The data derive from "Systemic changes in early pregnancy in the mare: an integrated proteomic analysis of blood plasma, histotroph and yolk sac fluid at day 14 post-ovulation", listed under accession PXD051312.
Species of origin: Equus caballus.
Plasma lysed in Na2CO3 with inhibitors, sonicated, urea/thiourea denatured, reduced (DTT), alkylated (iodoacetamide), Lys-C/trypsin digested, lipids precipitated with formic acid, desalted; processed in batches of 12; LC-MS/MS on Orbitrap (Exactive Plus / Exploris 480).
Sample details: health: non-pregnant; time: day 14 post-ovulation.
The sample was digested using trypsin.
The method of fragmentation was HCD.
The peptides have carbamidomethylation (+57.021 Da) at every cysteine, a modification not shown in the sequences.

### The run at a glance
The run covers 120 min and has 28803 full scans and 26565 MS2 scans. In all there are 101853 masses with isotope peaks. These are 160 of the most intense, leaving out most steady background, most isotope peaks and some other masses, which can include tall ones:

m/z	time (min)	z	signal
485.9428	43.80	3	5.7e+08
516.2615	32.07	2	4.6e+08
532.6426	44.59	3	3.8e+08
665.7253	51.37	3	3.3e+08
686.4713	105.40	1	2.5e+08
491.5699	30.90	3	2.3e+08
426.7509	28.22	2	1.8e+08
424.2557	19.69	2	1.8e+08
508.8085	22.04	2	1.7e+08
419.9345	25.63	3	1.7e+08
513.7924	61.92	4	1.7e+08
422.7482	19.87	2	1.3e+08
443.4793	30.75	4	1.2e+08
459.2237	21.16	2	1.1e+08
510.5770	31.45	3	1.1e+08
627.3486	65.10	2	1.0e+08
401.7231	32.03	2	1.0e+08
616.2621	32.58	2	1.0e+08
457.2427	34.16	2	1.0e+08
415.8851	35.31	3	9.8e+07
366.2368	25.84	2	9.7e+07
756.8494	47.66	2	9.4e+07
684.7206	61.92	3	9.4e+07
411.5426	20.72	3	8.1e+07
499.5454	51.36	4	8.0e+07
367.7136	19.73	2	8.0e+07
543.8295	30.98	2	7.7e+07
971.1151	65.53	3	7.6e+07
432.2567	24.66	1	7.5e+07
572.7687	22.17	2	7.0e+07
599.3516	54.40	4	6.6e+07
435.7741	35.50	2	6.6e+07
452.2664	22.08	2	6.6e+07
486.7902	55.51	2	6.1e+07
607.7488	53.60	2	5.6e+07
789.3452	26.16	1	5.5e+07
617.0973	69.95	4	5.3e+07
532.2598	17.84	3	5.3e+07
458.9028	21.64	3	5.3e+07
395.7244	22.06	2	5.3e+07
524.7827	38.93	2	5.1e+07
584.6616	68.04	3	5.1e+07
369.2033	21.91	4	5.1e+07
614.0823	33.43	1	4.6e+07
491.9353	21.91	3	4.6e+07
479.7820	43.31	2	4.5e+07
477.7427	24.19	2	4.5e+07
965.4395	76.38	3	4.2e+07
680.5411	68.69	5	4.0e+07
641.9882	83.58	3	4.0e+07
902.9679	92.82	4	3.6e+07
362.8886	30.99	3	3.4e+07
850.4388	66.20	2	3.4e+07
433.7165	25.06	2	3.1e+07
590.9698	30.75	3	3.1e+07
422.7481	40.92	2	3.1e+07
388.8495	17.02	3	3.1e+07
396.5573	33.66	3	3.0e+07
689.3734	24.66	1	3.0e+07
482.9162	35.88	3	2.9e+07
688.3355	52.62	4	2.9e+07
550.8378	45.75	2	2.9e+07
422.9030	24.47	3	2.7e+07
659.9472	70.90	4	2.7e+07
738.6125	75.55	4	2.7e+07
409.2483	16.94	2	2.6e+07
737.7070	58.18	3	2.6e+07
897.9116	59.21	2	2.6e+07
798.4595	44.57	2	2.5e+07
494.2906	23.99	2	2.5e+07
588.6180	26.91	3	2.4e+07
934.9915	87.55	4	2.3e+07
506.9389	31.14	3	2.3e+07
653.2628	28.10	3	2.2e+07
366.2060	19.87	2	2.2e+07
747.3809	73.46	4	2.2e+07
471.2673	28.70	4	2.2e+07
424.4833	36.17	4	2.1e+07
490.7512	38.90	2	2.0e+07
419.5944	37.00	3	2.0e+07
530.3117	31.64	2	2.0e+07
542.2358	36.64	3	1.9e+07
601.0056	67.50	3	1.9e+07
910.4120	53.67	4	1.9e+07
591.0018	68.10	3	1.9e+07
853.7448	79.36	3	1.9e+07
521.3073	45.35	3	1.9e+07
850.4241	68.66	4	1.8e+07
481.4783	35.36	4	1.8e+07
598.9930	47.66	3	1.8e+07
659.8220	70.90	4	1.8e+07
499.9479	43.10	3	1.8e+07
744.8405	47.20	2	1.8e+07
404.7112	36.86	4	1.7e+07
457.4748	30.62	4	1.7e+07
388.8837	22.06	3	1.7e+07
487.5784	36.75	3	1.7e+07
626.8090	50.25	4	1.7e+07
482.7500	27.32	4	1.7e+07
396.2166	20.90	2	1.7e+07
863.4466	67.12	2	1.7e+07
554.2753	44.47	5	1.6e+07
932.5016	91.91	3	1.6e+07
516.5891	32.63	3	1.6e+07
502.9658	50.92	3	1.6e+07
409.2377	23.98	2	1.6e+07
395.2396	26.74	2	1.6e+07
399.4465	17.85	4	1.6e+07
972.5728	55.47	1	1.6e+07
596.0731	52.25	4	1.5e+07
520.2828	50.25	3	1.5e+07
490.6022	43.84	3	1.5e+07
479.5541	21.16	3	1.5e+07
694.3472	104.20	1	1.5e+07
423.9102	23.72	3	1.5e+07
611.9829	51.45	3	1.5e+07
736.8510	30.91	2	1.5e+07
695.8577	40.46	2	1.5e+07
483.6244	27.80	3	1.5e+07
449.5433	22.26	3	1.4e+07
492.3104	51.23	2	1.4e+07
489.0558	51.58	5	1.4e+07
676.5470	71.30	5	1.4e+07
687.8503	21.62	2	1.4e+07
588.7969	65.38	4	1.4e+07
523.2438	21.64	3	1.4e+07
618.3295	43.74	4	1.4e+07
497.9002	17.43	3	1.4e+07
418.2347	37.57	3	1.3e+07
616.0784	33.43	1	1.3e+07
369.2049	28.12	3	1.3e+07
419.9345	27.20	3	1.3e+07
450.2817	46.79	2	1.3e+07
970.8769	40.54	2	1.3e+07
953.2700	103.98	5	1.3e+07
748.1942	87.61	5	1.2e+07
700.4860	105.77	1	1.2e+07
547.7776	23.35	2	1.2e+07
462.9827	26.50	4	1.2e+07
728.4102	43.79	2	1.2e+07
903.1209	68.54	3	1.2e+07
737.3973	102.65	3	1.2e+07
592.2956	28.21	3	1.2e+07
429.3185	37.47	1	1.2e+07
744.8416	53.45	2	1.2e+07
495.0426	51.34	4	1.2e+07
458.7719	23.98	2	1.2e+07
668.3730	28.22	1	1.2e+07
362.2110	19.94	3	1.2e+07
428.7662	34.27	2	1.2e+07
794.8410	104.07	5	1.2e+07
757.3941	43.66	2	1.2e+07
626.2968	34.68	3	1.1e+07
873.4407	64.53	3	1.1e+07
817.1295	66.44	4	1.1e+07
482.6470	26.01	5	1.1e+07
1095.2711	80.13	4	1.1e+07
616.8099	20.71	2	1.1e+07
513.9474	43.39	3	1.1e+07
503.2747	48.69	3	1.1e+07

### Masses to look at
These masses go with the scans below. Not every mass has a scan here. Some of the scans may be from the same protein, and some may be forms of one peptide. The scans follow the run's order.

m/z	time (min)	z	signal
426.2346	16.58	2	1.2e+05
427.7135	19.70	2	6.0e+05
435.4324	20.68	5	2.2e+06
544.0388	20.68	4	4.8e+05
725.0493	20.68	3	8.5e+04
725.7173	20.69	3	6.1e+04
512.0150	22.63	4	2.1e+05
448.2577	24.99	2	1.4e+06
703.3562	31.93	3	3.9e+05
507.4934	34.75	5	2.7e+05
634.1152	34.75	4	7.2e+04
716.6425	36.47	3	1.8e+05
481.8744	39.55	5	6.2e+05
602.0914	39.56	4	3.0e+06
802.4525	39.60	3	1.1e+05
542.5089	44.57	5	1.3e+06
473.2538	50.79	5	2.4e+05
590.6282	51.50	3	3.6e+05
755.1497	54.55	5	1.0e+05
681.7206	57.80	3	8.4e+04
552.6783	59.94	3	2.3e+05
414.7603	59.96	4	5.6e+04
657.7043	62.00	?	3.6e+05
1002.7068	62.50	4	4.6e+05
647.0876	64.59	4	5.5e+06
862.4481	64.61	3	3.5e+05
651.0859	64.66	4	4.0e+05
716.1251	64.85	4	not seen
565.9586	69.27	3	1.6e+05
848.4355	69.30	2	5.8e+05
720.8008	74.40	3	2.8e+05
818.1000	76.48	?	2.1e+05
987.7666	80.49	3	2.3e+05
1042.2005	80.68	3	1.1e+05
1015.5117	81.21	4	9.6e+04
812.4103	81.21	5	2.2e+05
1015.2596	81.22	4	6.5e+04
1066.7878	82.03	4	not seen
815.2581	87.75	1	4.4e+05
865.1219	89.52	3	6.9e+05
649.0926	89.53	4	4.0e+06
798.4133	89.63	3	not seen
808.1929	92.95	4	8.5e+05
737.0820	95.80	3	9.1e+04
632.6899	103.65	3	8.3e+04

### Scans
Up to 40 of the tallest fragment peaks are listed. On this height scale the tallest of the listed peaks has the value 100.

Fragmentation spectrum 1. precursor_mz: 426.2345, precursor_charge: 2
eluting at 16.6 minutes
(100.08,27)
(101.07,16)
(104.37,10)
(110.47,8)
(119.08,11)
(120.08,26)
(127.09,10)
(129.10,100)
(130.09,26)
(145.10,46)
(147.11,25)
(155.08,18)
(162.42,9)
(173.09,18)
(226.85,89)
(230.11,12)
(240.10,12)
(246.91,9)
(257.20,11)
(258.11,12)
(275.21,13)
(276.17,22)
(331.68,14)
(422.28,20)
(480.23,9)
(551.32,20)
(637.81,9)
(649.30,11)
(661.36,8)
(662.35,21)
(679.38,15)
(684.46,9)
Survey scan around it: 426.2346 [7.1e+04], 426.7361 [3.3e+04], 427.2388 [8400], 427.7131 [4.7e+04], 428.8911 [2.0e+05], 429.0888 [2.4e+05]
Annotation: 101.07 imm Q, 120.08 imm F, 129.10 y1-H2O+, 130.09 y1-NH3+, 145.10 a2+, 147.11 y1+, 155.08 b2-H2O+, 173.09 b2+, 240.10 int(QE-H2O), 258.11 int(QE), 275.21 y2+, 276.17 int(FK), 331.68 y5-NH3++, 422.28 y3+, 551.32 y4+, 662.35 y5-NH3+, 679.38 y5+
Likeliest peptide: ATQEFKK [almost certain]
Source protein: Alpha-2-macroglobulin (A2M, F6RI47)

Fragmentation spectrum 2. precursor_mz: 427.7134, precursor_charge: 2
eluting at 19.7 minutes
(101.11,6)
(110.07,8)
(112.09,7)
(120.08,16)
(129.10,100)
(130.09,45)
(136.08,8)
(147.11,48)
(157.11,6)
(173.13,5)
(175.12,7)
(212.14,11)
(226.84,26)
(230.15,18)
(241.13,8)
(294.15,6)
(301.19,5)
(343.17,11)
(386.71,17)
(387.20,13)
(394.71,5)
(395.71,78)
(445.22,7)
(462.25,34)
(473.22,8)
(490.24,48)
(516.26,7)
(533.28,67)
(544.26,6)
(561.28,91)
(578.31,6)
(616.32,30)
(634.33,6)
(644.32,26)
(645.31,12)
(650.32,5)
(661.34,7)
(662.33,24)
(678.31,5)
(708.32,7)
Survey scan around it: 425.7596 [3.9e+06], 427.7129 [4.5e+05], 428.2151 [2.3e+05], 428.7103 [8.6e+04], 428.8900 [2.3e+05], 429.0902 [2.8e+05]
Annotation: 101.11 imm K, 112.09 imm R-NH3, 120.08 imm F, 129.10 y1-H2O+, 130.09 y1-NH3+, 147.11 y1+, 230.15 y2-CH4SO+, 294.15 y2+, 301.19 y3-CH4SO+, 343.17 b3+, 395.71 parent-CH4SO++, 462.25 a4+, 473.22 b4-NH3+, 490.24 b4+, 533.28 a5+, 544.26 b5-NH3+, 561.28 b5+, 644.32 b6-CH4SO+
Likeliest peptide: REGFAM[Oxidation]K [highly likely]
Source protein: Alpha-2-macroglobulin (A2M, F6RI47)

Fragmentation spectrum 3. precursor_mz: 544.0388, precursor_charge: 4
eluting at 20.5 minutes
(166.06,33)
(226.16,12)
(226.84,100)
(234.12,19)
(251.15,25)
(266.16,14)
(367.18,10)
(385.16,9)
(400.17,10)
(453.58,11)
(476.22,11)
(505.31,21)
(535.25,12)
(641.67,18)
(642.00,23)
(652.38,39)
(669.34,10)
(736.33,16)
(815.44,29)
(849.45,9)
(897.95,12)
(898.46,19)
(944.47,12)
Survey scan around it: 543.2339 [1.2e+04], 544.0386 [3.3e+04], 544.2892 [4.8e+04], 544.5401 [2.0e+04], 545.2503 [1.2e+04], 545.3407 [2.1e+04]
Annotation: 251.15 b2+, 453.58 b11+++, 505.31 y4+, 641.67 y15+++, 642.00 y15+++ 13C, 652.38 y5+, 815.44 y6+, 897.95 y14++, 898.46 y14++ 13C, 944.47 y7+
Likeliest peptide: IHKPKVCTQHEYFTTRK [highly likely]
Source protein: Alpha-2-macroglobulin (A2M, F6RI47)

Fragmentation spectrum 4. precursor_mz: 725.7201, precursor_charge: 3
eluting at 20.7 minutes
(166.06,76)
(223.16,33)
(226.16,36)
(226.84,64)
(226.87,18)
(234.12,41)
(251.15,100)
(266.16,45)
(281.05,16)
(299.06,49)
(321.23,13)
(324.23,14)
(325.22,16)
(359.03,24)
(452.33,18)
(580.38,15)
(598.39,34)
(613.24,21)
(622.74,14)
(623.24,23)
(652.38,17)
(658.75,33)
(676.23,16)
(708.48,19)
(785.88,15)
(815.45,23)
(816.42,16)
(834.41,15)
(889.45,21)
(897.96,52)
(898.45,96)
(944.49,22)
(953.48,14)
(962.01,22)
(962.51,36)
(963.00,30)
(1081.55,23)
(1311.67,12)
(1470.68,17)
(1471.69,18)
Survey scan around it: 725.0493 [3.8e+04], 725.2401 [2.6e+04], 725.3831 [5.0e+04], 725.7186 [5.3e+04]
Annotation: 223.16 a2+, 251.15 b2+, 325.22 int(PKV), 652.38 y5+, 815.45 y6+, 889.45 y14-NH3++, 897.96 y14++, 898.45 y14++ 13C, 944.49 y7+, 953.48 y15-NH3++, 962.01 y15++, 962.51 y15++ 13C, 1081.55 y8+, 1470.68 y11+, 1471.69 y11+ 13C
Likeliest peptide: IHKPKVCTQHEYFTTRK picked at isotope +2 [highly likely]
Source protein: Alpha-2-macroglobulin (A2M, F6RI47)

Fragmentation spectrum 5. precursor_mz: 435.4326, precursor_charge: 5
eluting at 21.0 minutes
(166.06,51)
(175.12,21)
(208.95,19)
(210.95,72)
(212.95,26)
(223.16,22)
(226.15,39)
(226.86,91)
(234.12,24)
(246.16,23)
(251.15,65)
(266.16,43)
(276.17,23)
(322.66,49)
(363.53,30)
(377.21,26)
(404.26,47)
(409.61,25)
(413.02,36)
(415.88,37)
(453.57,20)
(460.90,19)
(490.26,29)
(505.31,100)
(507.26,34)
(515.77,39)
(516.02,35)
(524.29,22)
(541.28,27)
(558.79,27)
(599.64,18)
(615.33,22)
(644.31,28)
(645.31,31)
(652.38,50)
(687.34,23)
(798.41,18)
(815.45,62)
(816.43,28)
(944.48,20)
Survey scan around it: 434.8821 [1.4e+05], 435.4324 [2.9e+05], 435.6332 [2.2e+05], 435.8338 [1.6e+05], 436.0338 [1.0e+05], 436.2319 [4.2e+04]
The same neutral mass as scan 3, in a different charge state. Shared peaks include scan 3's b2+, b11+++, y4+, y5+, y6+ and y7+.
Annotation: 223.16 a2+, 251.15 b2+, 404.26 y3+, 453.57 b11+++, 505.31 y4+, 541.28 y8++, 615.33 b10++, 652.38 y5+, 798.41 y6-NH3+, 815.45 y6+, 944.48 y7+
Likeliest peptide: IHKPKVCTQHEYFTTRK [almost certain]
Source protein: Alpha-2-macroglobulin (A2M, F6RI47)

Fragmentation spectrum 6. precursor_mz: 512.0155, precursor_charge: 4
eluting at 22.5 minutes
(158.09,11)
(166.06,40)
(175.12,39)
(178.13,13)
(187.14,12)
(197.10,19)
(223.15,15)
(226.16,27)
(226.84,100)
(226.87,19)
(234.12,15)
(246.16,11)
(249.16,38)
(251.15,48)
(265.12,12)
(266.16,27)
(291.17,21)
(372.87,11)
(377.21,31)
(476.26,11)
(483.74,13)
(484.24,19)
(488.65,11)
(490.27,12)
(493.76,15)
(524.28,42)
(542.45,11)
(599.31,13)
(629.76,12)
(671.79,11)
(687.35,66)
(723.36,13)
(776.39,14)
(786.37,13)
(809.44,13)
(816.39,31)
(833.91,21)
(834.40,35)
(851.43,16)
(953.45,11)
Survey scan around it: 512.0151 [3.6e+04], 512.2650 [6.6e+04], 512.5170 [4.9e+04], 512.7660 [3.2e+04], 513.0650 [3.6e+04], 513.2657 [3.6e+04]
Compared with scan 3, the neutral mass is about 128.09 Da lighter. Shared peaks include scan 3's b2+. Moved by the same mass, divided by the ion's charge: scan 3's y4+ to 377.21 (y3+ here), y5+ to 524.28 (y4+ here), y6+ to 687.35 (y5+ here), y7+ to 816.39 (y6+ here), y14++ to 833.91 (y13++ here).
Annotation: 158.09 y1-NH3+, 175.12 y1+, 223.15 a2+, 251.15 b2+, 377.21 y3+, 483.74 y15++++, 524.28 y4+, 671.79 y10++, 687.35 y5+, 816.39 y6+, 833.91 y13++, 834.40 y13++ 13C, 953.45 y7+
Likeliest peptide: IHKPKVCTQHEYFTTR [almost certain]
Source protein: Alpha-2-macroglobulin (A2M, F6RI47)

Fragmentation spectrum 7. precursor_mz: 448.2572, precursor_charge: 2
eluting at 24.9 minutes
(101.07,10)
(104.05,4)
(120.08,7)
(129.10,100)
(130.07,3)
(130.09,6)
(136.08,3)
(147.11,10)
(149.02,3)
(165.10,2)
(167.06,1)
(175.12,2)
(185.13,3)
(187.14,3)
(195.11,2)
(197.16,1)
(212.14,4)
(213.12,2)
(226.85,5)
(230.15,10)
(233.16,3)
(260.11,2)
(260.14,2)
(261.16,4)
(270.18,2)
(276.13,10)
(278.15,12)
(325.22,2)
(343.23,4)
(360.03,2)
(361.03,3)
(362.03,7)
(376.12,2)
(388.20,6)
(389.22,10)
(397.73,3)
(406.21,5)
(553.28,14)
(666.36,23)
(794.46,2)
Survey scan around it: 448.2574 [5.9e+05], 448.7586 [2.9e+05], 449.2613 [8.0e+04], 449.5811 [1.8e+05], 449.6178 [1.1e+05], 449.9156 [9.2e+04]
Annotation: 101.07 imm Q, 104.05 imm M, 120.08 imm F, 129.10 y1-H2O+, 130.09 y1-NH3+, 147.11 y1+, 212.14 b2-H2O+, 213.12 b2-NH3+, 230.15 b2+, 260.14 y2-H2O+, 278.15 y2+, 325.22 b3-H2O+, 343.23 b3+, 388.20 y3-H2O+, 389.22 y6-NH3++, 397.73 y6++, 406.21 y3+, 553.28 y4+, 666.36 y5+, 794.46 y6+
Likeliest peptide: TKIFQMK [almost certain]
Source protein: Alpha-2-macroglobulin (A2M, F6RI47)

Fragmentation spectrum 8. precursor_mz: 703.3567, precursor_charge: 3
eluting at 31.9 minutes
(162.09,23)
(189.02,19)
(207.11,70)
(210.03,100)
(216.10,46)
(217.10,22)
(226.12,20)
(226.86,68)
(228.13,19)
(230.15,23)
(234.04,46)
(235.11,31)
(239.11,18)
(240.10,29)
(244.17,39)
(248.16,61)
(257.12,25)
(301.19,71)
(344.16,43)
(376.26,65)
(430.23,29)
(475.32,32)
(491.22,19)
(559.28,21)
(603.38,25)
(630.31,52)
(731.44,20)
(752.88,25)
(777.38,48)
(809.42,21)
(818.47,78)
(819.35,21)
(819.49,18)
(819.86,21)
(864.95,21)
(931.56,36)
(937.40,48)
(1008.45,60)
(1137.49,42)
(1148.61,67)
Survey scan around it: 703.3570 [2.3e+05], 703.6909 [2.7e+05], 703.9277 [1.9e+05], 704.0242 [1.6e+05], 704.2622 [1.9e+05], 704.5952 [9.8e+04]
Annotation: 207.11 a2+, 216.10 int(SQ), 217.10 b2-H2O+, 228.13 int(LN), 230.15 y2-H2O+, 235.11 b2+, 248.16 y2+, 257.12 int(QQ), 344.16 int(SQQ), 376.26 y3+, 475.32 y4+, 491.22 b4+, 603.38 y5+, 731.44 y6+, 752.88 y13++, 809.42 y14++, 818.47 y7+, 864.95 y15-NH3++, 931.56 y8+, 1148.61 y10+
Likeliest peptide: FSQQLNNQGCLSQQVKTK [almost certain]
Source protein: Alpha-2-macroglobulin (A2M, F6RI47)

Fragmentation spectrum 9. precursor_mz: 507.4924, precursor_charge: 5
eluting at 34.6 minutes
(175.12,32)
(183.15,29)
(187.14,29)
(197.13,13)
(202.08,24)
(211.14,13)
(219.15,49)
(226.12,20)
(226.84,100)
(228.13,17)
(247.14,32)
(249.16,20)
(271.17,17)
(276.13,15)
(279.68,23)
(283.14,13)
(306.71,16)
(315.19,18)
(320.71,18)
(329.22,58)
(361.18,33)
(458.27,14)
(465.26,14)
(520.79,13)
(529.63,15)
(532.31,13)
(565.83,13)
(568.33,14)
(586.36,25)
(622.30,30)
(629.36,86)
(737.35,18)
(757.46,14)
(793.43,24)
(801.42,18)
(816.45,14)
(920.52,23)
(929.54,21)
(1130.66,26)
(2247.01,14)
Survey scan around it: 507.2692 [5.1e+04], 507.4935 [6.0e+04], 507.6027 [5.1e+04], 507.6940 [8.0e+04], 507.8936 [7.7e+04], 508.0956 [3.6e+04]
Annotation: 228.13 b4-H2O++, 283.14 int(PGQ), 315.19 y6++, 329.22 y3-H2O+, 458.27 y4-NH3+, 532.31 y5+, 565.83 y10++, 586.36 b5+, 629.36 y6+, 757.46 y7+, 793.43 y14-NH3++, 920.52 y8+, 1130.66 y10+
Likeliest peptide: KKESLVFVQTDKPIYKPGQTVK [highly likely]
Source protein: Alpha-2-macroglobulin (A2M, F6RI47)

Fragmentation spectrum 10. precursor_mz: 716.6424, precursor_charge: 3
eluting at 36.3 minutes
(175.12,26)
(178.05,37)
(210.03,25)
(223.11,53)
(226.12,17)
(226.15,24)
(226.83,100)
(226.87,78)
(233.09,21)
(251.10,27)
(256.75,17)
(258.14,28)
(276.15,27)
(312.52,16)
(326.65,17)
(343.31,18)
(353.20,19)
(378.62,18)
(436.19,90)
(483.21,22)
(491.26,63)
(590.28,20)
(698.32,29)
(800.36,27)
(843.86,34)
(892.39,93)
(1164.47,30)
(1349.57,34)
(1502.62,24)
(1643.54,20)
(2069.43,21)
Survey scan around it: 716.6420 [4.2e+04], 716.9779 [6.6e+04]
Annotation: 223.11 a2+, 233.09 b2-H2O+, 251.10 b2+, 258.14 y2-H2O+, 276.15 y2+, 436.19 y3+, 483.21 y8++, 800.36 y13++, 843.86 y14++, 892.39 y15++
Likeliest peptide: YSNPSNCFGRESEAICEK [highly likely]
Source protein: Alpha-2-macroglobulin (A2M, F6RI47)

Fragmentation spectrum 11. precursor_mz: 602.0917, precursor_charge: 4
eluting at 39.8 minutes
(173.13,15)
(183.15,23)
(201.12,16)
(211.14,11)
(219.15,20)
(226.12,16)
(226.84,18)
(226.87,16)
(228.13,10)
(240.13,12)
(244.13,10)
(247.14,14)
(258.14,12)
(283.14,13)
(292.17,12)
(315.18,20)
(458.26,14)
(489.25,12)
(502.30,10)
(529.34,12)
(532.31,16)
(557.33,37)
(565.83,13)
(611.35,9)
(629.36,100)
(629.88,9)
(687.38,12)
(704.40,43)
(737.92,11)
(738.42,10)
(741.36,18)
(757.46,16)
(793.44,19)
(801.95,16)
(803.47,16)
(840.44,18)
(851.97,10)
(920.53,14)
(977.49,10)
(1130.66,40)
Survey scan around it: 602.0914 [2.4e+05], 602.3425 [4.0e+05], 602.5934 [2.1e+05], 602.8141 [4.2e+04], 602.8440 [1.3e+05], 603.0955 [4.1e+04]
Relative to scan 9, this peptide measures about 128.09 Da lighter. Recurring here: scan 9's y5+, y6+, y6++, y7+, y8+, y10+ and y10++. Shifted by that mass: scan 9's b5+ to 458.26 (b4+ here).
Annotation: 173.13 int(SL-CO), 183.15 int(PI-CO), 201.12 int(SL), 211.14 int(PI), 219.15 int(VF-CO), 228.13 int(VQ), 240.13 b2-H2O+, 244.13 int(DK), 247.14 int(VF), 258.14 b2+, 283.14 int(PGQ), 292.17 int(YK), 315.18 y6++, 458.26 b4+, 502.30 int(KPIY), 529.34 a5+, 532.31 y5+, 557.33 b5+, 565.83 y10++, 611.35 y6-H2O+, 629.36 y6+, 629.88 y11++, 687.38 b6-NH3+, 704.40 b6+, 737.92 y13++, 757.46 y7+, 793.44 y14-NH3++, 801.95 y14++, 803.47 b7+, 920.53 y8+, 1130.66 y10+
Likeliest peptide: KESLVFVQTDKPIYKPGQTVK [almost certain]
Source protein: Alpha-2-macroglobulin (A2M, F6RI47)

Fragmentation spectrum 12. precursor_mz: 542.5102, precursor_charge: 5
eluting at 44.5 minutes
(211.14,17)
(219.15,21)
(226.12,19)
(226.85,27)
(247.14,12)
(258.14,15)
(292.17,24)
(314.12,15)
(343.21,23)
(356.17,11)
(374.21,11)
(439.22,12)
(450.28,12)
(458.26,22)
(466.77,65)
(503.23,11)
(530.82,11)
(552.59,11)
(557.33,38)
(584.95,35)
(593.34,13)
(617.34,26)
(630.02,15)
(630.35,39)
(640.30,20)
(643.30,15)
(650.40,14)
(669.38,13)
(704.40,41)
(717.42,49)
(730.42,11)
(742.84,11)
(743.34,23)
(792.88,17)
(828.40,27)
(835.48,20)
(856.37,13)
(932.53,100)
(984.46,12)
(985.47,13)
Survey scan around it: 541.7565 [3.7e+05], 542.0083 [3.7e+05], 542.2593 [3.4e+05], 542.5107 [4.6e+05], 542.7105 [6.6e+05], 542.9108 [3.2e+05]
Relative to scan 11, the neutral mass is about 303.18 Da heavier. Shared peaks include scan 11's b2+, b4+, b5+ and b6+. Moved by the same mass, divided by the ion's charge: that scan's y5+ to 835.48 (y7+ here), y6+ to 932.53 (y8+ here), y6++ to 466.77 (y8++ here), y10++ to 717.42 (y12++ here).
Annotation: 211.14 int(PI), 219.15 int(VF-CO), 247.14 int(VF), 258.14 b2+, 292.17 int(YK), 374.21 int(PIY), 450.28 y3+, 458.26 b4+, 466.77 y8++, 530.82 y9++, 557.33 b5+, 593.34 y15+++, 650.40 y5+, 704.40 b6+, 717.42 y12++, 835.48 y7+, 932.53 y8+
Likeliest peptide: KESLVFVQTDKPIYKPGQTVKFR [almost certain]
Source protein: Alpha-2-macroglobulin (A2M, F6RI47)

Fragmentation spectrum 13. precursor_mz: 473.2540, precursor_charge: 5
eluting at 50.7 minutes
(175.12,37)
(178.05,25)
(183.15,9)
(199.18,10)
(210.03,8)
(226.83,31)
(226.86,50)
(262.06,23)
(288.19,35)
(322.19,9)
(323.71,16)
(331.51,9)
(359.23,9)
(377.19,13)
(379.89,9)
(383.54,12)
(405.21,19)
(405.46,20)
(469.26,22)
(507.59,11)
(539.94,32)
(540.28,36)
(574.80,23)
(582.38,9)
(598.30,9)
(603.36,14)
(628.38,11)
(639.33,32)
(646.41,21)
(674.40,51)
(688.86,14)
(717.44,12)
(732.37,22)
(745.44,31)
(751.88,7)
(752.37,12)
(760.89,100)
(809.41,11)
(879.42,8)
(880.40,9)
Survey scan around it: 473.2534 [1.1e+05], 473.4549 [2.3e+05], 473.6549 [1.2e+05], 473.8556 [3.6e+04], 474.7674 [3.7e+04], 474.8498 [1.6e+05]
Annotation: 175.12 y1+, 322.19 y2+, 377.19 b3+, 383.54 y9+++, 469.26 y3+, 507.59 y13+++, 539.94 y14+++, 540.28 y14+++ 13C, 574.80 y9++, 598.30 y4+, 603.36 b5+, 639.33 y10++, 646.41 a6+, 674.40 b6+, 688.86 y11++, 717.44 a7+, 732.37 y12++, 745.44 b7+, 751.88 y13-H2O++, 752.37 y13-NH3++, 760.89 y13++, 809.41 y14++, 879.42 y7+
Likeliest peptide: YGRLLAAPGSVELRGSHEFFR [almost certain]
Source protein: Alpha-2-macroglobulin (A2M, F6RI47)

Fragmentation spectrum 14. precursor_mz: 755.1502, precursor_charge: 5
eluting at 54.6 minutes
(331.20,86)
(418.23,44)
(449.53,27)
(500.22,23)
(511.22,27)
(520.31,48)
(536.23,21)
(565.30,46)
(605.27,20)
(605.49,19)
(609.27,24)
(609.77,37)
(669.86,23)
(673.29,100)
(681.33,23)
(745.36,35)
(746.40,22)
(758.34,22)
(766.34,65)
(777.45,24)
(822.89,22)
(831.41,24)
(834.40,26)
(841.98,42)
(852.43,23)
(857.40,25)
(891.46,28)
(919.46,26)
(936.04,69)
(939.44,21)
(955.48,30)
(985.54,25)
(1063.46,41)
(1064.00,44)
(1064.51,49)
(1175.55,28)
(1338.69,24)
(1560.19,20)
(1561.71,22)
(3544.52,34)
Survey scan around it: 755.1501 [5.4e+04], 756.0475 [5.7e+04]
Annotation: 331.20 y3+, 418.23 y4+, 500.22 b8++, 511.22 b12+++, 565.30 y5+, 605.27 b5+, 609.27 b10++, 609.77 b10++ 13C, 669.86 y12++, 673.29 b11++, 766.34 b12++, 777.45 y7+, 822.89 b13++, 834.40 y15++, 857.40 b14-H2O++, 1064.00 y19++, 1338.69 y12+
Likeliest peptide: HKDHSPCHAFQWLSEENEEAHHTAN[Deamidated]LVFSPSK picked at isotope +1 [highly likely]
Source protein: Alpha-2-macroglobulin (A2M, F6RI47)

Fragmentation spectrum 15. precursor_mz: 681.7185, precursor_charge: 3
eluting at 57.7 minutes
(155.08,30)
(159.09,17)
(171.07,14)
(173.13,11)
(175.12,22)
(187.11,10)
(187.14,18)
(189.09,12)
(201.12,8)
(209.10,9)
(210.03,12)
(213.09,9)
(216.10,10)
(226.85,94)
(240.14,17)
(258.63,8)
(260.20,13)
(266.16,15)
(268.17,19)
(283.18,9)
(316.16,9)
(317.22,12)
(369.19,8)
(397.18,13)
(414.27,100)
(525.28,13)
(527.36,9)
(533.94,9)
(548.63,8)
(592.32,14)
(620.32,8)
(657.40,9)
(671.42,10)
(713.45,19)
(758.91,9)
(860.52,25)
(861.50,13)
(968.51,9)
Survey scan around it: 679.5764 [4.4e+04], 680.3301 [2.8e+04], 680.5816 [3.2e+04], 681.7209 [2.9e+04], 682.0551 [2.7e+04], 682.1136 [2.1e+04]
Annotation: 155.08 int(PG), 159.09 imm W, 171.07 b2-H2O+, 187.11 int(SV), 189.09 b2+, 209.10 int(AH), 260.20 y2+, 266.16 int(HK), 268.17 int(IPG), 317.22 y3+, 369.19 a4+, 397.18 b4+, 414.27 y4+, 525.28 b5+, 527.36 y5+, 657.40 y12-H2O++, 713.45 y7+, 860.52 y8+, 968.51 b8+
Likeliest peptide: STAHKWKETLFSVIPGLK picked at isotope +1 [almost certain]
Source protein: Inter-alpha-trypsin inhibitor heavy chain 4 (ITIH4, A0A3Q2H3F6)

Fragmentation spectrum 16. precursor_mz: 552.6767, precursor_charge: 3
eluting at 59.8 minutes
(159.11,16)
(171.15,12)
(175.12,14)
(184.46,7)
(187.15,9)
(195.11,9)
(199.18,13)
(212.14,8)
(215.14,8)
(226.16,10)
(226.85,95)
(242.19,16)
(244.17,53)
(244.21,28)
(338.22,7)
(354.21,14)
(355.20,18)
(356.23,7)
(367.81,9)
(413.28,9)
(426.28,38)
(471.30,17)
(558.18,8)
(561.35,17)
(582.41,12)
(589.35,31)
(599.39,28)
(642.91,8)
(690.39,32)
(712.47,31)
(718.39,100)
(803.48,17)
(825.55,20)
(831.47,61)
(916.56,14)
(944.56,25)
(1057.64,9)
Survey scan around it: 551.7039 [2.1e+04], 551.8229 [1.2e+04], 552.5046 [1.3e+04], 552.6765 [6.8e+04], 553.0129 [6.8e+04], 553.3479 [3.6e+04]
Annotation: 226.16 y2-H2O+, 242.19 int(LK), 244.17 y2+, 354.21 y3-H2O+, 355.20 y3-NH3+, 356.23 int(KVQ), 413.28 y7++, 426.28 b4+, 471.30 y4+, 561.35 a5+, 589.35 b5+, 599.39 y5+, 642.91 b11++, 690.39 a6+, 712.47 y6+, 718.39 b6+, 803.48 a7+, 825.55 y7+, 831.47 b7+, 916.56 a8+, 944.56 b8+, 1057.64 b9+
Likeliest peptide: RLGVYELLLKVQPK [almost certain]
Source protein: Inter-alpha-trypsin inhibitor heavy chain 4 (ITIH4, A0A3Q2H3F6)

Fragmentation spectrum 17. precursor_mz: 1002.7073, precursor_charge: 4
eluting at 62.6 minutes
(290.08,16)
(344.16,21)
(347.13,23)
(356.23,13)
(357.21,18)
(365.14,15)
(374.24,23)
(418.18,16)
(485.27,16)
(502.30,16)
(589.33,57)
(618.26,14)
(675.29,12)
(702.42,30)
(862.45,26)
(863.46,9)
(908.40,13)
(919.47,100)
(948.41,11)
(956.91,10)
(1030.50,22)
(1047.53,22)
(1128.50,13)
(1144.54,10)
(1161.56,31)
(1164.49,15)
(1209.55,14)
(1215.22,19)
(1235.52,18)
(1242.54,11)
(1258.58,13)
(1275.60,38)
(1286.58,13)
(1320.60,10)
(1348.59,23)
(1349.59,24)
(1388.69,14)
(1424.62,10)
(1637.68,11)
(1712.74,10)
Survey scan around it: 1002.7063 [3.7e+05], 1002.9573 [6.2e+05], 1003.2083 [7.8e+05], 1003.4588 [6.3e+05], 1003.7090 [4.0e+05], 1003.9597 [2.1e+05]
Annotation: 290.08 int(CE), 344.16 int(SQQ), 347.13 b3-H2O+, 357.21 y3-NH3+, 365.14 b3+, 374.24 y3+, 418.18 int(CEK), 485.27 y4-NH3+, 502.30 y4+, 589.33 y5+, 702.42 y6+, 862.45 y7+, 919.47 y8+, 1030.50 y9-NH3+, 1047.53 y9+, 1144.54 y10-NH3+, 1161.56 y10+, 1215.22 y31+++, 1258.58 y11-NH3+, 1275.60 y11+, 1388.69 y12+, 1712.74 b15+
Likeliest peptide: YSNPSNCFGRESEAICEKFSQQLNNQGCLSQQVK [highly likely]
Source protein: Alpha-2-macroglobulin (A2M, F6RI47)

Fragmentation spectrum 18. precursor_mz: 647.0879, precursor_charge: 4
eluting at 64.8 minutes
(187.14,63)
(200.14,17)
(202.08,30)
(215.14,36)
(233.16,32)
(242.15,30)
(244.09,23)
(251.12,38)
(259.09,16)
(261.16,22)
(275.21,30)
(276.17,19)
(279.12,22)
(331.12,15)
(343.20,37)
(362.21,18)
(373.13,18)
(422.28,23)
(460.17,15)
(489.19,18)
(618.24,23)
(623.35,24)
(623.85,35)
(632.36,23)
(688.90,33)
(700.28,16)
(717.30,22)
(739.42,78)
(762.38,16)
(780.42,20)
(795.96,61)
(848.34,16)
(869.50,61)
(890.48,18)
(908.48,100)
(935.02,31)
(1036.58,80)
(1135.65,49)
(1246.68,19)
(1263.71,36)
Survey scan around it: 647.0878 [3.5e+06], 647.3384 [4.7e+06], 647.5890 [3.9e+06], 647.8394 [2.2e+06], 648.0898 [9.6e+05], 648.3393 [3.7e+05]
Annotation: 187.14 int(LT-CO), 202.08 int(SN), 215.14 int(LT), 233.16 int(FL-CO), 242.15 int(IQ), 244.09 int(NE), 251.12 int(MF-CO), 259.09 int(EE), 261.16 int(FL), 275.21 y2+, 276.17 int(FK), 279.12 int(MF), 331.12 int(SNE), 343.20 int(TIQ), 362.21 int(FLT), 373.13 int(NEE), 422.28 y3+, 460.17 int(SNEE), 489.19 b5+, 618.24 b6+, 623.35 y11-H2O++, 623.85 y11-NH3++, 632.36 y11++, 688.90 y12++, 700.28 b7-NH3+, 717.30 b7+, 739.42 y13++, 795.96 y14++, 848.34 b8+, 869.50 y15++, 890.48 y8-H2O+, 908.48 y8+, 935.02 y16++, 1036.58 y9+, 1135.65 y10+, 1246.68 y11-NH3+, 1263.71 y11+
Likeliest peptide: ASSNEEVMFLTIQVKGATQEFKK [almost certain]
Source protein: Alpha-2-macroglobulin (A2M, F6RI47)

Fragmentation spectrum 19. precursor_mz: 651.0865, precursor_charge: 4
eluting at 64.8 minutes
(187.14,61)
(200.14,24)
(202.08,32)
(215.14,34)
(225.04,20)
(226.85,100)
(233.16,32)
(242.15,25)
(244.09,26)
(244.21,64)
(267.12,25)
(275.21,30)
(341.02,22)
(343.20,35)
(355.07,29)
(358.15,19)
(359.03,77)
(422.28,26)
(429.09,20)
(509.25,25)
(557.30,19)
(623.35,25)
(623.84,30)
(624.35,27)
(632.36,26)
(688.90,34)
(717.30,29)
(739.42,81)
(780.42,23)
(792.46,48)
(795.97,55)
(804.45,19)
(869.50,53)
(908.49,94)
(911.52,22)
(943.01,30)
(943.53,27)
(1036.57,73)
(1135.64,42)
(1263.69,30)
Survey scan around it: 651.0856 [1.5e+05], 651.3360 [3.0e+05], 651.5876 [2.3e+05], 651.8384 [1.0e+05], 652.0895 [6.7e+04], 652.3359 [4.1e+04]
Compared with scan 18, this peptide measures about 15.99 Da heavier. The peaks in common include scan 18's y9+, y10+, y11+, y11++, y12++, y13++, y14++ and y15++. Moved by the same mass, divided by the ion's charge: scan 18's y16++ to 943.01.
Annotation: 187.14 int(LT-CO), 202.08 int(SN), 215.14 int(LT), 242.15 int(IQ), 244.09 int(NE), 275.21 y2+, 343.20 int(TIQ), 422.28 y3+, 623.35 y11-H2O++, 623.84 y11-NH3++, 632.36 y11++, 688.90 y12++, 717.30 b7+, 739.42 y13++, 780.42 y6+, 795.97 y14++, 869.50 y15++, 908.49 y8+, 943.01 y16++, 1036.57 y9+, 1135.64 y10+, 1263.69 y11+
Likeliest peptide: ASSNEEVM[Oxidation]FLTIQVKGATQEFKK [almost certain]
Source protein: Alpha-2-macroglobulin (A2M, F6RI47)

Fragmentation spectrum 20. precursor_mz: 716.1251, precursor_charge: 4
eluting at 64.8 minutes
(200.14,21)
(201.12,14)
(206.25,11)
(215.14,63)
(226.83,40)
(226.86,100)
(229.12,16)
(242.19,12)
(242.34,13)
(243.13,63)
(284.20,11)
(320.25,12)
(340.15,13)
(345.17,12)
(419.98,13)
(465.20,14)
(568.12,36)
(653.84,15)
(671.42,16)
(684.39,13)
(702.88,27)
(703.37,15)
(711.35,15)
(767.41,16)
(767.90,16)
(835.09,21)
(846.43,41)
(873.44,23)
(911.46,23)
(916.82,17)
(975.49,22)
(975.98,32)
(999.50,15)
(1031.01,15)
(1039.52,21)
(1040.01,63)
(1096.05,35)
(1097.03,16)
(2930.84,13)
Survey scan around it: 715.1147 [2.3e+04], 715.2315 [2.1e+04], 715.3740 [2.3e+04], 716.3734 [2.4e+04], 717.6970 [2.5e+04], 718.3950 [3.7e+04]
Annotation: 215.14 a2+, 243.13 b2+, 702.88 y13++, 711.35 parent-H2O++++, 767.41 y14++, 767.90 y14++ 13C, 846.43 y16++, 873.44 y24+++, 975.49 y18++, 1039.52 y19++, 1040.01 y19++ 13C, 1096.05 y20++
Likeliest peptide: LEVEAKIQEEGTEVELTGRGSSEITR picked at isotope +1 [highly likely]
Source protein: Alpha-2-macroglobulin (A2M, F6RI47)

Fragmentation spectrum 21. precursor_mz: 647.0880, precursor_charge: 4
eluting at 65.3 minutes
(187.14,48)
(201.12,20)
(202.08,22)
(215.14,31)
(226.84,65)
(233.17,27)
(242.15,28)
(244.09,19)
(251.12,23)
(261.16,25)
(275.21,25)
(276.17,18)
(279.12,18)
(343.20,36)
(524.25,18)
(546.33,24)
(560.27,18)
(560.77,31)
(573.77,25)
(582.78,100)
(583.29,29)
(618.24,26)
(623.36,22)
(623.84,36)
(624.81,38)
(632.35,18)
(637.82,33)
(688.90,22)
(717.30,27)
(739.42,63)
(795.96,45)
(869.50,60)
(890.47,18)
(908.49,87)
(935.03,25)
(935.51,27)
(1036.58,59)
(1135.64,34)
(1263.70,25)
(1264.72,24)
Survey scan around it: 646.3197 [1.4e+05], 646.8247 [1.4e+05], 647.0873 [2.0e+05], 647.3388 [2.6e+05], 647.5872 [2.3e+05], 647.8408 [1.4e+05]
The same precursor as scan 18. Shared peaks include that scan's y10+, y11+, y11++, y12++, y13++, y14++, y15++ and y16++.
Annotation: 187.14 int(LT-CO), 202.08 int(SN), 215.14 int(LT), 233.17 int(FL-CO), 242.15 int(IQ), 244.09 int(NE), 251.12 int(MF-CO), 261.16 int(FL), 275.21 y2+, 276.17 int(FK), 279.12 int(MF), 343.20 int(TIQ), 618.24 b6+, 623.36 y11-H2O++, 623.84 y11-NH3++, 632.35 y11++, 688.90 y12++, 717.30 b7+, 739.42 y13++, 795.96 y14++, 869.50 y15++, 890.47 y8-H2O+, 908.49 y8+, 935.03 y16++, 1036.58 y9+, 1135.64 y10+, 1263.70 y11+
Likeliest peptide: ASSNEEVMFLTIQVKGATQEFKK [almost certain]
Source protein: Alpha-2-macroglobulin (A2M, F6RI47)

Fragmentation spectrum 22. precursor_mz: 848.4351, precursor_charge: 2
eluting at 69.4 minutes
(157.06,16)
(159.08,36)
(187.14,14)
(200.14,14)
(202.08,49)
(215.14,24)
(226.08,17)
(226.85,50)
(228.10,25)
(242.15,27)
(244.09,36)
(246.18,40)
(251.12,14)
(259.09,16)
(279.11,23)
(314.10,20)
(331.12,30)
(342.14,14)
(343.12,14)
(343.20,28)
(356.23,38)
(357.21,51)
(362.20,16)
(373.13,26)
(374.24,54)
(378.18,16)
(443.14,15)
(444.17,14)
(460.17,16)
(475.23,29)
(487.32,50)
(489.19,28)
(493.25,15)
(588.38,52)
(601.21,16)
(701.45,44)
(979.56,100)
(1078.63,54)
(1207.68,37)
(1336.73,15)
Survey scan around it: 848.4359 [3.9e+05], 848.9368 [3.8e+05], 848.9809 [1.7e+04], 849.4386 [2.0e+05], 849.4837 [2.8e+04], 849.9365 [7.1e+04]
Compared with scan 18, the neutral mass is about 889.47 Da lighter. Shared peaks include that scan's b5+. Moved by the same mass: that scan's y10+ to 246.18 (y2+ here), y11+ to 374.24 (y3+ here).
Annotation: 159.08 b2+, 187.14 int(LT-CO), 202.08 int(SN), 215.14 int(LT), 226.08 int(NE-H2O), 228.10 b3-H2O+, 242.15 int(IQ), 244.09 int(NE), 246.18 y2+, 251.12 int(MF-CO), 259.09 int(EE), 279.11 int(MF), 331.12 int(SNE), 342.14 b4-H2O+, 343.12 b4-NH3+, 343.20 int(TIQ), 356.23 y3-H2O+, 357.21 y3-NH3+, 373.13 int(NEE), 374.24 y3+, 378.18 int(VMF), 460.17 int(SNEE), 487.32 y4+, 489.19 b5+, 493.25 int(MFLT), 601.21 b6-NH3+, 701.45 y6+, 979.56 y8+, 1078.63 y9+, 1207.68 y10+, 1336.73 y11+
Likeliest peptide: ASSNEEVMFLTIQVK [almost certain]
Source protein: Alpha-2-macroglobulin (A2M, F6RI47)

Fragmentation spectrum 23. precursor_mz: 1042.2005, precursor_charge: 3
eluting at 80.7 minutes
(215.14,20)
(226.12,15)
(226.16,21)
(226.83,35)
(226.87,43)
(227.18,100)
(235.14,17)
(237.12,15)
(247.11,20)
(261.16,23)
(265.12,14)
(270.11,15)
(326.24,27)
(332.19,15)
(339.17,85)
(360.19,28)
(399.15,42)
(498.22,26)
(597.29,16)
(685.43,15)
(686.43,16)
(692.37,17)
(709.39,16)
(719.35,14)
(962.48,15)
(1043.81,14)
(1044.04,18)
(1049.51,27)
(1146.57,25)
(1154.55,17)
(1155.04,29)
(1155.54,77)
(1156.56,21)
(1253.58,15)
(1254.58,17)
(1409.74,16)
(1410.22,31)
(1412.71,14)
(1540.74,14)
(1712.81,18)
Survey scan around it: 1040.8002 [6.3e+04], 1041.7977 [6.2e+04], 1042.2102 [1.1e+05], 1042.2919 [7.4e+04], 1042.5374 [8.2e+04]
Annotation: 227.18 b2+, 261.16 y2+, 270.11 int(PDG), 326.24 b3+, 332.19 y3+, 399.15 int(PDGE), 498.22 int(PDGEV), 685.43 b6-H2O+, 962.48 y8+, 1155.04 y21++, 1155.54 y21++ 13C, 1254.58 y10+, 1540.74 y13+, 1712.81 y15+
Likeliest peptide: LLVYTILPDGEVVGDSAKYEIEN[Deamidated]CLANK [less likely]
Source protein: Alpha-2-macroglobulin (A2M, F6RI47), if the peptide is right

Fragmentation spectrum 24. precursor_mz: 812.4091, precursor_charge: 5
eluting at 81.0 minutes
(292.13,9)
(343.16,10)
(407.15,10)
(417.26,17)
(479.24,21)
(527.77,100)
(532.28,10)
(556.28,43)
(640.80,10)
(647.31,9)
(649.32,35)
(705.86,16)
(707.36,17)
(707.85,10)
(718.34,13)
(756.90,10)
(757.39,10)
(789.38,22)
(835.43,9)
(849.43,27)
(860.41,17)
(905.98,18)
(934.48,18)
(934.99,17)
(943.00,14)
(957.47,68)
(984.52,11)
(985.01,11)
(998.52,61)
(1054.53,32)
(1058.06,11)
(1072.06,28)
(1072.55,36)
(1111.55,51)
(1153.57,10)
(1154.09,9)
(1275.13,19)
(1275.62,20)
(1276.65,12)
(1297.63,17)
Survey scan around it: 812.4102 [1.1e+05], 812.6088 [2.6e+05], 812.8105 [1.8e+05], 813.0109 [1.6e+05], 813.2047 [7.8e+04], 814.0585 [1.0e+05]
Annotation: 292.13 int(YQ), 343.16 int(QDV), 407.15 int(YQD), 417.26 y3+, 479.24 y9++, 527.77 y10++, 532.28 y4+, 556.28 y11++, 640.80 y12-NH3++, 647.31 y5+, 649.32 y12++, 705.86 y13++, 707.36 b12++, 718.34 y6+, 789.38 y7+, 849.43 b16++, 860.41 y8+, 905.98 b17++, 934.48 b18++, 957.47 y9+, 998.52 b19++, 1054.53 y10+, 1072.06 b20++, 1111.55 y11+, 1153.57 b21++, 1275.13 b23++, 1276.65 b11+, 1297.63 y12+
Likeliest peptide: LLLQDTDRFSSHVGGALGQFYQDVLWGPPAAADDNKR [almost certain]
Source protein: Inter-alpha-trypsin inhibitor heavy chain 4 (ITIH4, A0A3Q2H3F6)

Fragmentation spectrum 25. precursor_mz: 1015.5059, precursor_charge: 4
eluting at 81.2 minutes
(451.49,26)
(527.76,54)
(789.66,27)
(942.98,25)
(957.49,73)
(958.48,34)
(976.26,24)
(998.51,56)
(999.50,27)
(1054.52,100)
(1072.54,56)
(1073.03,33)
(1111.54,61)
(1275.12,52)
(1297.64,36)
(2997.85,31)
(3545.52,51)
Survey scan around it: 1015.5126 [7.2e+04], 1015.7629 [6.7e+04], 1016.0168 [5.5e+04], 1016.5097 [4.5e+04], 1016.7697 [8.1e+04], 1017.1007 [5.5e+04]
Annotation: 527.76 y10++, 957.49 y9+, 958.48 y17++, 998.51 b19++, 1054.52 y10+, 1111.54 y11+, 1275.12 b23++, 1297.64 y12+
Likeliest peptide: LLLQDTDRFSSHVGGALGQFYQDVLWGPPAAADDNKR picked at isotope +1 [about even]
Source protein: Inter-alpha-trypsin inhibitor heavy chain 4 (ITIH4, A0A3Q2H3F6), if the peptide is right

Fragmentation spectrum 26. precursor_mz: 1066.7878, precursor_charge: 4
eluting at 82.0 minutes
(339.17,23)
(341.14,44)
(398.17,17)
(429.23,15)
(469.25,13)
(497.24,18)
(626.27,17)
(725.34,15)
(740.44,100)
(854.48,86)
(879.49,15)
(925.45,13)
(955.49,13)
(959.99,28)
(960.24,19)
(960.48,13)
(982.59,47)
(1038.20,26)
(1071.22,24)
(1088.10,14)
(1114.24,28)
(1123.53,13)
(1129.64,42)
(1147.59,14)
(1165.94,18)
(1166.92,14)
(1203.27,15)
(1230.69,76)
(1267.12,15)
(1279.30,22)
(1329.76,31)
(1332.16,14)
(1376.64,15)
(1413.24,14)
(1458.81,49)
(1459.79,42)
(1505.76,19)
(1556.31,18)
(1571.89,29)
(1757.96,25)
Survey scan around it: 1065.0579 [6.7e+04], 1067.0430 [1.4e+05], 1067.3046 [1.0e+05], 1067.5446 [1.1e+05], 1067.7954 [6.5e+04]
Annotation: 341.14 int(PDQ), 429.23 b4+, 497.24 int(PDQGV), 740.44 y6+, 854.48 y7+, 879.49 y14++, 925.45 b9+, 982.59 y8+, 1088.10 y18++, 1129.64 y9+, 1165.94 y30+++, 1230.69 y10+, 1279.30 y33+++, 1329.76 y11+, 1413.24 y23++, 1458.81 y12+, 1505.76 y25++, 1556.31 y26++, 1571.89 y13+, 1757.96 y14+
Likeliest peptide: LLSDPDQGVEVTGQYETEKAQFAWIEVTFKNPQLQVR [highly likely]
Source protein: Inter-alpha-trypsin inhibitor heavy chain 4 (ITIH4, A0A3Q2H3F6)

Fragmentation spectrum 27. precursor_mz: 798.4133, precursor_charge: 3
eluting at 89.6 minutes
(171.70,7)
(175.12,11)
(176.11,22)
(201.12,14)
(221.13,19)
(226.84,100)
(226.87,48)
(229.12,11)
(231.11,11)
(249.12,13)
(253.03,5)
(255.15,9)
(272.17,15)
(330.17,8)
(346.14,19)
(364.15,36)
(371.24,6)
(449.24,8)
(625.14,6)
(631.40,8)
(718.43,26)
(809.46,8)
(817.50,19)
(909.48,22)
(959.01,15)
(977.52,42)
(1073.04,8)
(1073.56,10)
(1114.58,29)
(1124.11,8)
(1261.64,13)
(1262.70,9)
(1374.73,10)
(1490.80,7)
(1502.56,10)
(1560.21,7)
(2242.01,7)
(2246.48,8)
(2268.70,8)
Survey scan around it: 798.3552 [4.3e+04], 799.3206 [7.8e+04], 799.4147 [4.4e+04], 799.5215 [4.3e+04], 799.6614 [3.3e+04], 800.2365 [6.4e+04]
Annotation: 175.12 y1+, 201.12 int(DL-CO), 221.13 a2+, 229.12 int(DL), 231.11 b2-H2O+, 249.12 b2+, 255.15 y2-NH3+, 272.17 y2+, 330.17 int(TDL), 346.14 b3-H2O+, 364.15 b3+, 371.24 y3+, 631.40 y5+, 718.43 y6+, 817.50 y7+, 909.48 y15++, 959.01 y16++, 977.52 y8+, 1073.04 y18++, 1114.58 y9+, 1261.64 y10+, 1374.73 y11+
Likeliest peptide: FTDLVAEKDLFHCVSFIVPR [almost certain]
Source protein: Alpha-2-macroglobulin (A2M, F6RI47)

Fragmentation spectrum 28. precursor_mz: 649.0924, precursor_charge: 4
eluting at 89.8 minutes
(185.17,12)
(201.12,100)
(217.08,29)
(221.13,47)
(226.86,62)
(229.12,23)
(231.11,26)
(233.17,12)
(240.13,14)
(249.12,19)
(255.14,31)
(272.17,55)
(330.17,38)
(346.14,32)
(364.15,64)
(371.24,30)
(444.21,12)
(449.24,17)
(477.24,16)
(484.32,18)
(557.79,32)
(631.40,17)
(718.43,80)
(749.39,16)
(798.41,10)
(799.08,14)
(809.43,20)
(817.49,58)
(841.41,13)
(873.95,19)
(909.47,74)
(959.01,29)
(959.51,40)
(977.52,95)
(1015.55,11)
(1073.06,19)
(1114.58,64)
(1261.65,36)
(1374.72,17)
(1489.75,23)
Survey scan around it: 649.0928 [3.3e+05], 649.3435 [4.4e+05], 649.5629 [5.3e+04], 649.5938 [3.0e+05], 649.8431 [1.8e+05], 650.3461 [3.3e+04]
Compared with scan 27, this peptide measures about 200.12 Da heavier. The peaks in common include scan 27's y6+, y7+, y8+, y9+, y10+, y15++, y16++ and y18++. Moved by the same mass: scan 27's b2+ to 449.24 (b4+ here).
Annotation: 201.12 b2+, 217.08 int(TD), 221.13 int(FT-CO), 229.12 int(DL), 231.11 int(FT-H2O), 249.12 int(FT), 255.14 y2-NH3+, 272.17 y2+, 330.17 int(TDL), 346.14 int(FTD-H2O), 364.15 int(FTD), 371.24 y3+, 444.21 int(AEKD), 449.24 b4+, 477.24 int(LFTD), 484.32 y4+, 557.79 y9++, 631.40 y5+, 718.43 y6+, 749.39 y19+++, 798.41 y20+++, 809.43 y13++, 817.49 y7+, 873.95 y14++, 909.47 y15++, 959.01 y16++, 959.51 y8-H2O+, 977.52 y8+, 1015.55 y17++, 1073.06 y18++, 1114.58 y9+, 1261.65 y10+, 1489.75 y12+
Likeliest peptide: SLFTDLVAEKDLFHCVSFIVPR [almost certain]
Source protein: Alpha-2-macroglobulin (A2M, F6RI47)

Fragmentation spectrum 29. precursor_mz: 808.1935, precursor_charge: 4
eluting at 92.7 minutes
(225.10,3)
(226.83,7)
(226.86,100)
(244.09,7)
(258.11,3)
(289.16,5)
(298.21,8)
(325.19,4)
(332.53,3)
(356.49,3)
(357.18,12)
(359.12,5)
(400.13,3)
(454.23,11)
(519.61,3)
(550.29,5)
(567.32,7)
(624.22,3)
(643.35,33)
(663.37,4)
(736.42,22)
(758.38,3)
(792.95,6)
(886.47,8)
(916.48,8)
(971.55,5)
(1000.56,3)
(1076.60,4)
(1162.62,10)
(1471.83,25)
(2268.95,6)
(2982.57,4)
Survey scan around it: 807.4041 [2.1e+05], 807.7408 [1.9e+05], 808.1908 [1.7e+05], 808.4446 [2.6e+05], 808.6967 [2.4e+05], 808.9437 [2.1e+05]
Annotation: 289.16 y2+, 298.21 b3+, 325.19 int(PLN), 357.18 int(LNE), 359.12 int(DEN), 454.23 int(PLNE), 567.32 int(PLNEL), 643.35 y5+, 736.42 y12++, 758.38 y6+, 792.95 y13++, 886.47 y7+, 916.48 b8+, 1162.62 y9+, 1471.83 y12+
Likeliest peptide: VVVLDENFYPLNELIPLVYIKDPKENR [highly likely]
Source protein: Alpha-2-macroglobulin (A2M, F6RI47)

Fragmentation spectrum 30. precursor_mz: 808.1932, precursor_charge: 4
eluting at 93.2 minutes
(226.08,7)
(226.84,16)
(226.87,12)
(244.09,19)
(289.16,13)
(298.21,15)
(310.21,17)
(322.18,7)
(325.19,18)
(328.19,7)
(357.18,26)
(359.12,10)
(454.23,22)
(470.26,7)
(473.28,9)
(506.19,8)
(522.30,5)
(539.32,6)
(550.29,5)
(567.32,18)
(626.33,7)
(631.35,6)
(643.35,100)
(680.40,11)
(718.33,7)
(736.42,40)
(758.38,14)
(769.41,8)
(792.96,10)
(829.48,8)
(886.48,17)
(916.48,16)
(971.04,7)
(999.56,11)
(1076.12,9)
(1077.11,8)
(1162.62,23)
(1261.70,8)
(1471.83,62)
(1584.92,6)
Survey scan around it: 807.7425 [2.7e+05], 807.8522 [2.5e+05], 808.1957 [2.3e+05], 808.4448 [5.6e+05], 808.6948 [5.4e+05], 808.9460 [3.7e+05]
The same precursor as scan 29. The peaks in common include scan 29's y2+, y5+, y6+, y7+, y9+, y12+, y12++ and y13++.
Annotation: 226.08 int(EN-H2O), 244.09 int(EN), 289.16 y2+, 298.21 b3+, 310.21 int(PLV), 322.18 y5++, 325.19 int(PLN), 328.19 int(VLD), 357.18 int(LNE), 359.12 int(DEN), 454.23 int(PLNE), 470.26 int(LNEL), 473.28 int(PLVY), 506.19 int(DENF), 567.32 int(PLNEL), 626.33 y5-NH3+, 631.35 y10++, 643.35 y5+, 680.40 int(PLNELI), 736.42 y12++, 758.38 y6+, 769.41 b7+, 792.96 y13++, 886.48 y7+, 916.48 b8+, 971.04 y16++, 999.56 y8+, 1076.12 y18++, 1162.62 y9+, 1261.70 y10+, 1471.83 y12+, 1584.92 y13+
Likeliest peptide: VVVLDENFYPLNELIPLVYIKDPKENR [almost certain]
Source protein: Alpha-2-macroglobulin (A2M, F6RI47)

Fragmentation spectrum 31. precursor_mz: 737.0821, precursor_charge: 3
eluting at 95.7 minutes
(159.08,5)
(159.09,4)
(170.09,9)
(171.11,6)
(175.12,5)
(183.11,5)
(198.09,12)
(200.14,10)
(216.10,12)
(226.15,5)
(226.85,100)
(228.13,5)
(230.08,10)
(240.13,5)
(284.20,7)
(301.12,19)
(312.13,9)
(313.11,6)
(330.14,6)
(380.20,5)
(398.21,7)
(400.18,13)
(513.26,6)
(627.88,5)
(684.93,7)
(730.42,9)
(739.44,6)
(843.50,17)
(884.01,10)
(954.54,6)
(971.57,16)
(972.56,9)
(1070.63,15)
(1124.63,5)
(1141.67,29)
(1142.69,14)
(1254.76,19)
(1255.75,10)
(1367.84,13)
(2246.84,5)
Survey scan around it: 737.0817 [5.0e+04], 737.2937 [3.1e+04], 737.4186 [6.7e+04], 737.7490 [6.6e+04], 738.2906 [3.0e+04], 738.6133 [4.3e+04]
Annotation: 159.08 int(GT), 171.11 int(AV), 198.09 b3-H2O+, 200.14 int(NI-CO), 216.10 b3+, 228.13 int(NI), 230.08 int(ND), 284.20 int(AVL), 301.12 int(NDA), 312.13 b4-H2O+, 313.11 b4-NH3+, 330.14 b4+, 400.18 int(NDAV), 627.88 y11++, 730.42 y6+, 843.50 y7+, 884.01 y16++, 954.54 y8-NH3+, 971.57 y8+, 1070.63 y9+, 1124.63 y10-NH3+, 1141.67 y10+, 1254.76 y11+, 1367.84 y12+
Likeliest peptide: GGTNINDAVLLAVQLLERANK [almost certain]
Source protein: Inter-alpha-trypsin inhibitor heavy chain 4 (ITIH4, A0A3Q2H3F6)

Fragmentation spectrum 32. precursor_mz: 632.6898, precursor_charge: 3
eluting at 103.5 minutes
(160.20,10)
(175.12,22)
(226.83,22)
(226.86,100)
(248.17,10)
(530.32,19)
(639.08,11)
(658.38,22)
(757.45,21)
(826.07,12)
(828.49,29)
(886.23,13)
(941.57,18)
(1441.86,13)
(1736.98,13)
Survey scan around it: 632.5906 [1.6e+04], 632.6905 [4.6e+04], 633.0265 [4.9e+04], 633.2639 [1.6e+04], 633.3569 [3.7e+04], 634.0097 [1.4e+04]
Relative to scan 31, this peptide measures about 313.18 Da lighter. Shifted by that mass: that scan's y7+ to 530.32 (y4+ here), y8+ to 658.38 (y5+ here), y9+ to 757.45 (y6+ here), y10+ to 828.49 (y7+ here), y11+ to 941.57 (y8+ here).
Annotation: 175.12 y1+, 530.32 y4+, 658.38 y5+, 757.45 y6+, 828.49 y7+, 941.57 y8+
Likeliest peptide: GGTNINDAVLLAVQLLER [highly likely]
Source protein: Inter-alpha-trypsin inhibitor heavy chain 4 (ITIH4, A0A3Q2H3F6)

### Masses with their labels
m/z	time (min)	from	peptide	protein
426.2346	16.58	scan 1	ATQEFKK	A2M
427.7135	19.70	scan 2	REGFAM[Oxidation]K	A2M
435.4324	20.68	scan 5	IHKPKVCTQHEYFTTRK	A2M
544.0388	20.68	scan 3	IHKPKVCTQHEYFTTRK	A2M
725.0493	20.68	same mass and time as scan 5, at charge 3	IHKPKVCTQHEYFTTRK	A2M
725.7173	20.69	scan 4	IHKPKVCTQHEYFTTRK picked at isotope +2	A2M
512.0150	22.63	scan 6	IHKPKVCTQHEYFTTR	A2M
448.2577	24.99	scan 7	TKIFQMK	A2M
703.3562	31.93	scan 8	FSQQLNNQGCLSQQVKTK	A2M
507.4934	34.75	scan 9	KKESLVFVQTDKPIYKPGQTVK	A2M
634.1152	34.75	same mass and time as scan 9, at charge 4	KKESLVFVQTDKPIYKPGQTVK	A2M
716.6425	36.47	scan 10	YSNPSNCFGRESEAICEK	A2M
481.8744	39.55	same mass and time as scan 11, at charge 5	KESLVFVQTDKPIYKPGQTVK	A2M
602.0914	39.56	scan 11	KESLVFVQTDKPIYKPGQTVK	A2M
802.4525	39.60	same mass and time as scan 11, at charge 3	KESLVFVQTDKPIYKPGQTVK	A2M
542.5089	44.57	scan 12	KESLVFVQTDKPIYKPGQTVKFR	A2M
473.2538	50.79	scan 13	YGRLLAAPGSVELRGSHEFFR	A2M
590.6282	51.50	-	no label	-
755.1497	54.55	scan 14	HKDHSPCHAFQWLSEENEEAHHTAN[Deamidated]LVFSPSK picked at isotope +1	A2M
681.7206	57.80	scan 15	STAHKWKETLFSVIPGLK picked at isotope +1	ITIH4
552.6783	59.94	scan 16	RLGVYELLLKVQPK	ITIH4
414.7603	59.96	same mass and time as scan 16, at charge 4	RLGVYELLLKVQPK	ITIH4
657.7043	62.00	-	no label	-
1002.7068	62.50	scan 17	YSNPSNCFGRESEAICEKFSQQLNNQGCLSQQVK	A2M
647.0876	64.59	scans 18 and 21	ASSNEEVMFLTIQVKGATQEFKK	A2M
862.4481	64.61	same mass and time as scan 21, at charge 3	ASSNEEVMFLTIQVKGATQEFKK	A2M
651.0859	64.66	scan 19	ASSNEEVM[Oxidation]FLTIQVKGATQEFKK	A2M
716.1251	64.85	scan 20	LEVEAKIQEEGTEVELTGRGSSEITR picked at isotope +1	A2M
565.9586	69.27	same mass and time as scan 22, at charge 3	ASSNEEVMFLTIQVK	A2M
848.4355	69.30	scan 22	ASSNEEVMFLTIQVK	A2M
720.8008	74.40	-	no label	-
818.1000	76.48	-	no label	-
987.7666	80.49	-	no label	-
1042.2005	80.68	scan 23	LLVYTILPDGEVVGDSAKYEIEN[Deamidated]CLANK (only a guess)	A2M, if the peptide is right
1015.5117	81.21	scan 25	LLLQDTDRFSSHVGGALGQFYQDVLWGPPAAADDNKR picked at isotope +1 (uncertain)	ITIH4, if the peptide is right
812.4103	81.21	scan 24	LLLQDTDRFSSHVGGALGQFYQDVLWGPPAAADDNKR	ITIH4
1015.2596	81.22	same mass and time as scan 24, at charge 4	LLLQDTDRFSSHVGGALGQFYQDVLWGPPAAADDNKR	ITIH4
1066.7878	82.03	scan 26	LLSDPDQGVEVTGQYETEKAQFAWIEVTFKNPQLQVR	ITIH4
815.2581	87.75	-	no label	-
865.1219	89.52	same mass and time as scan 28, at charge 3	SLFTDLVAEKDLFHCVSFIVPR	A2M
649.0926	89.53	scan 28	SLFTDLVAEKDLFHCVSFIVPR	A2M
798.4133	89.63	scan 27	FTDLVAEKDLFHCVSFIVPR	A2M
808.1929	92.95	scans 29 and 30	VVVLDENFYPLNELIPLVYIKDPKENR	A2M
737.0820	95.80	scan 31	GGTNINDAVLLAVQLLERANK	ITIH4
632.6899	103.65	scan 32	GGTNINDAVLLAVQLLER	ITIH4

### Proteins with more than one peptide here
- Scans 1, 2, 3, 4, 5, 6, 7, 8, 9, 10, 11, 12, 13, 14, 17, 18, 19, 20, 21, 22, 27, 28, 29 and 30: 19 peptides of Alpha-2-macroglobulin (A2M, F6RI47). These scans cover residues 72-116, 124-174, 272-345, 425-456 and 685-722 of its 1476 residues. Scan 23 may belong here too.
- Scans 15, 16, 24, 26, 31 and 32: 6 peptides of Inter-alpha-trypsin inhibitor heavy chain 4 (ITIH4, A0A3Q2H3F6). These scans cover residues 229-242, 424-444, 813-849, 863-880 and 913-949 of its 984 residues. Scan 25 may belong here too.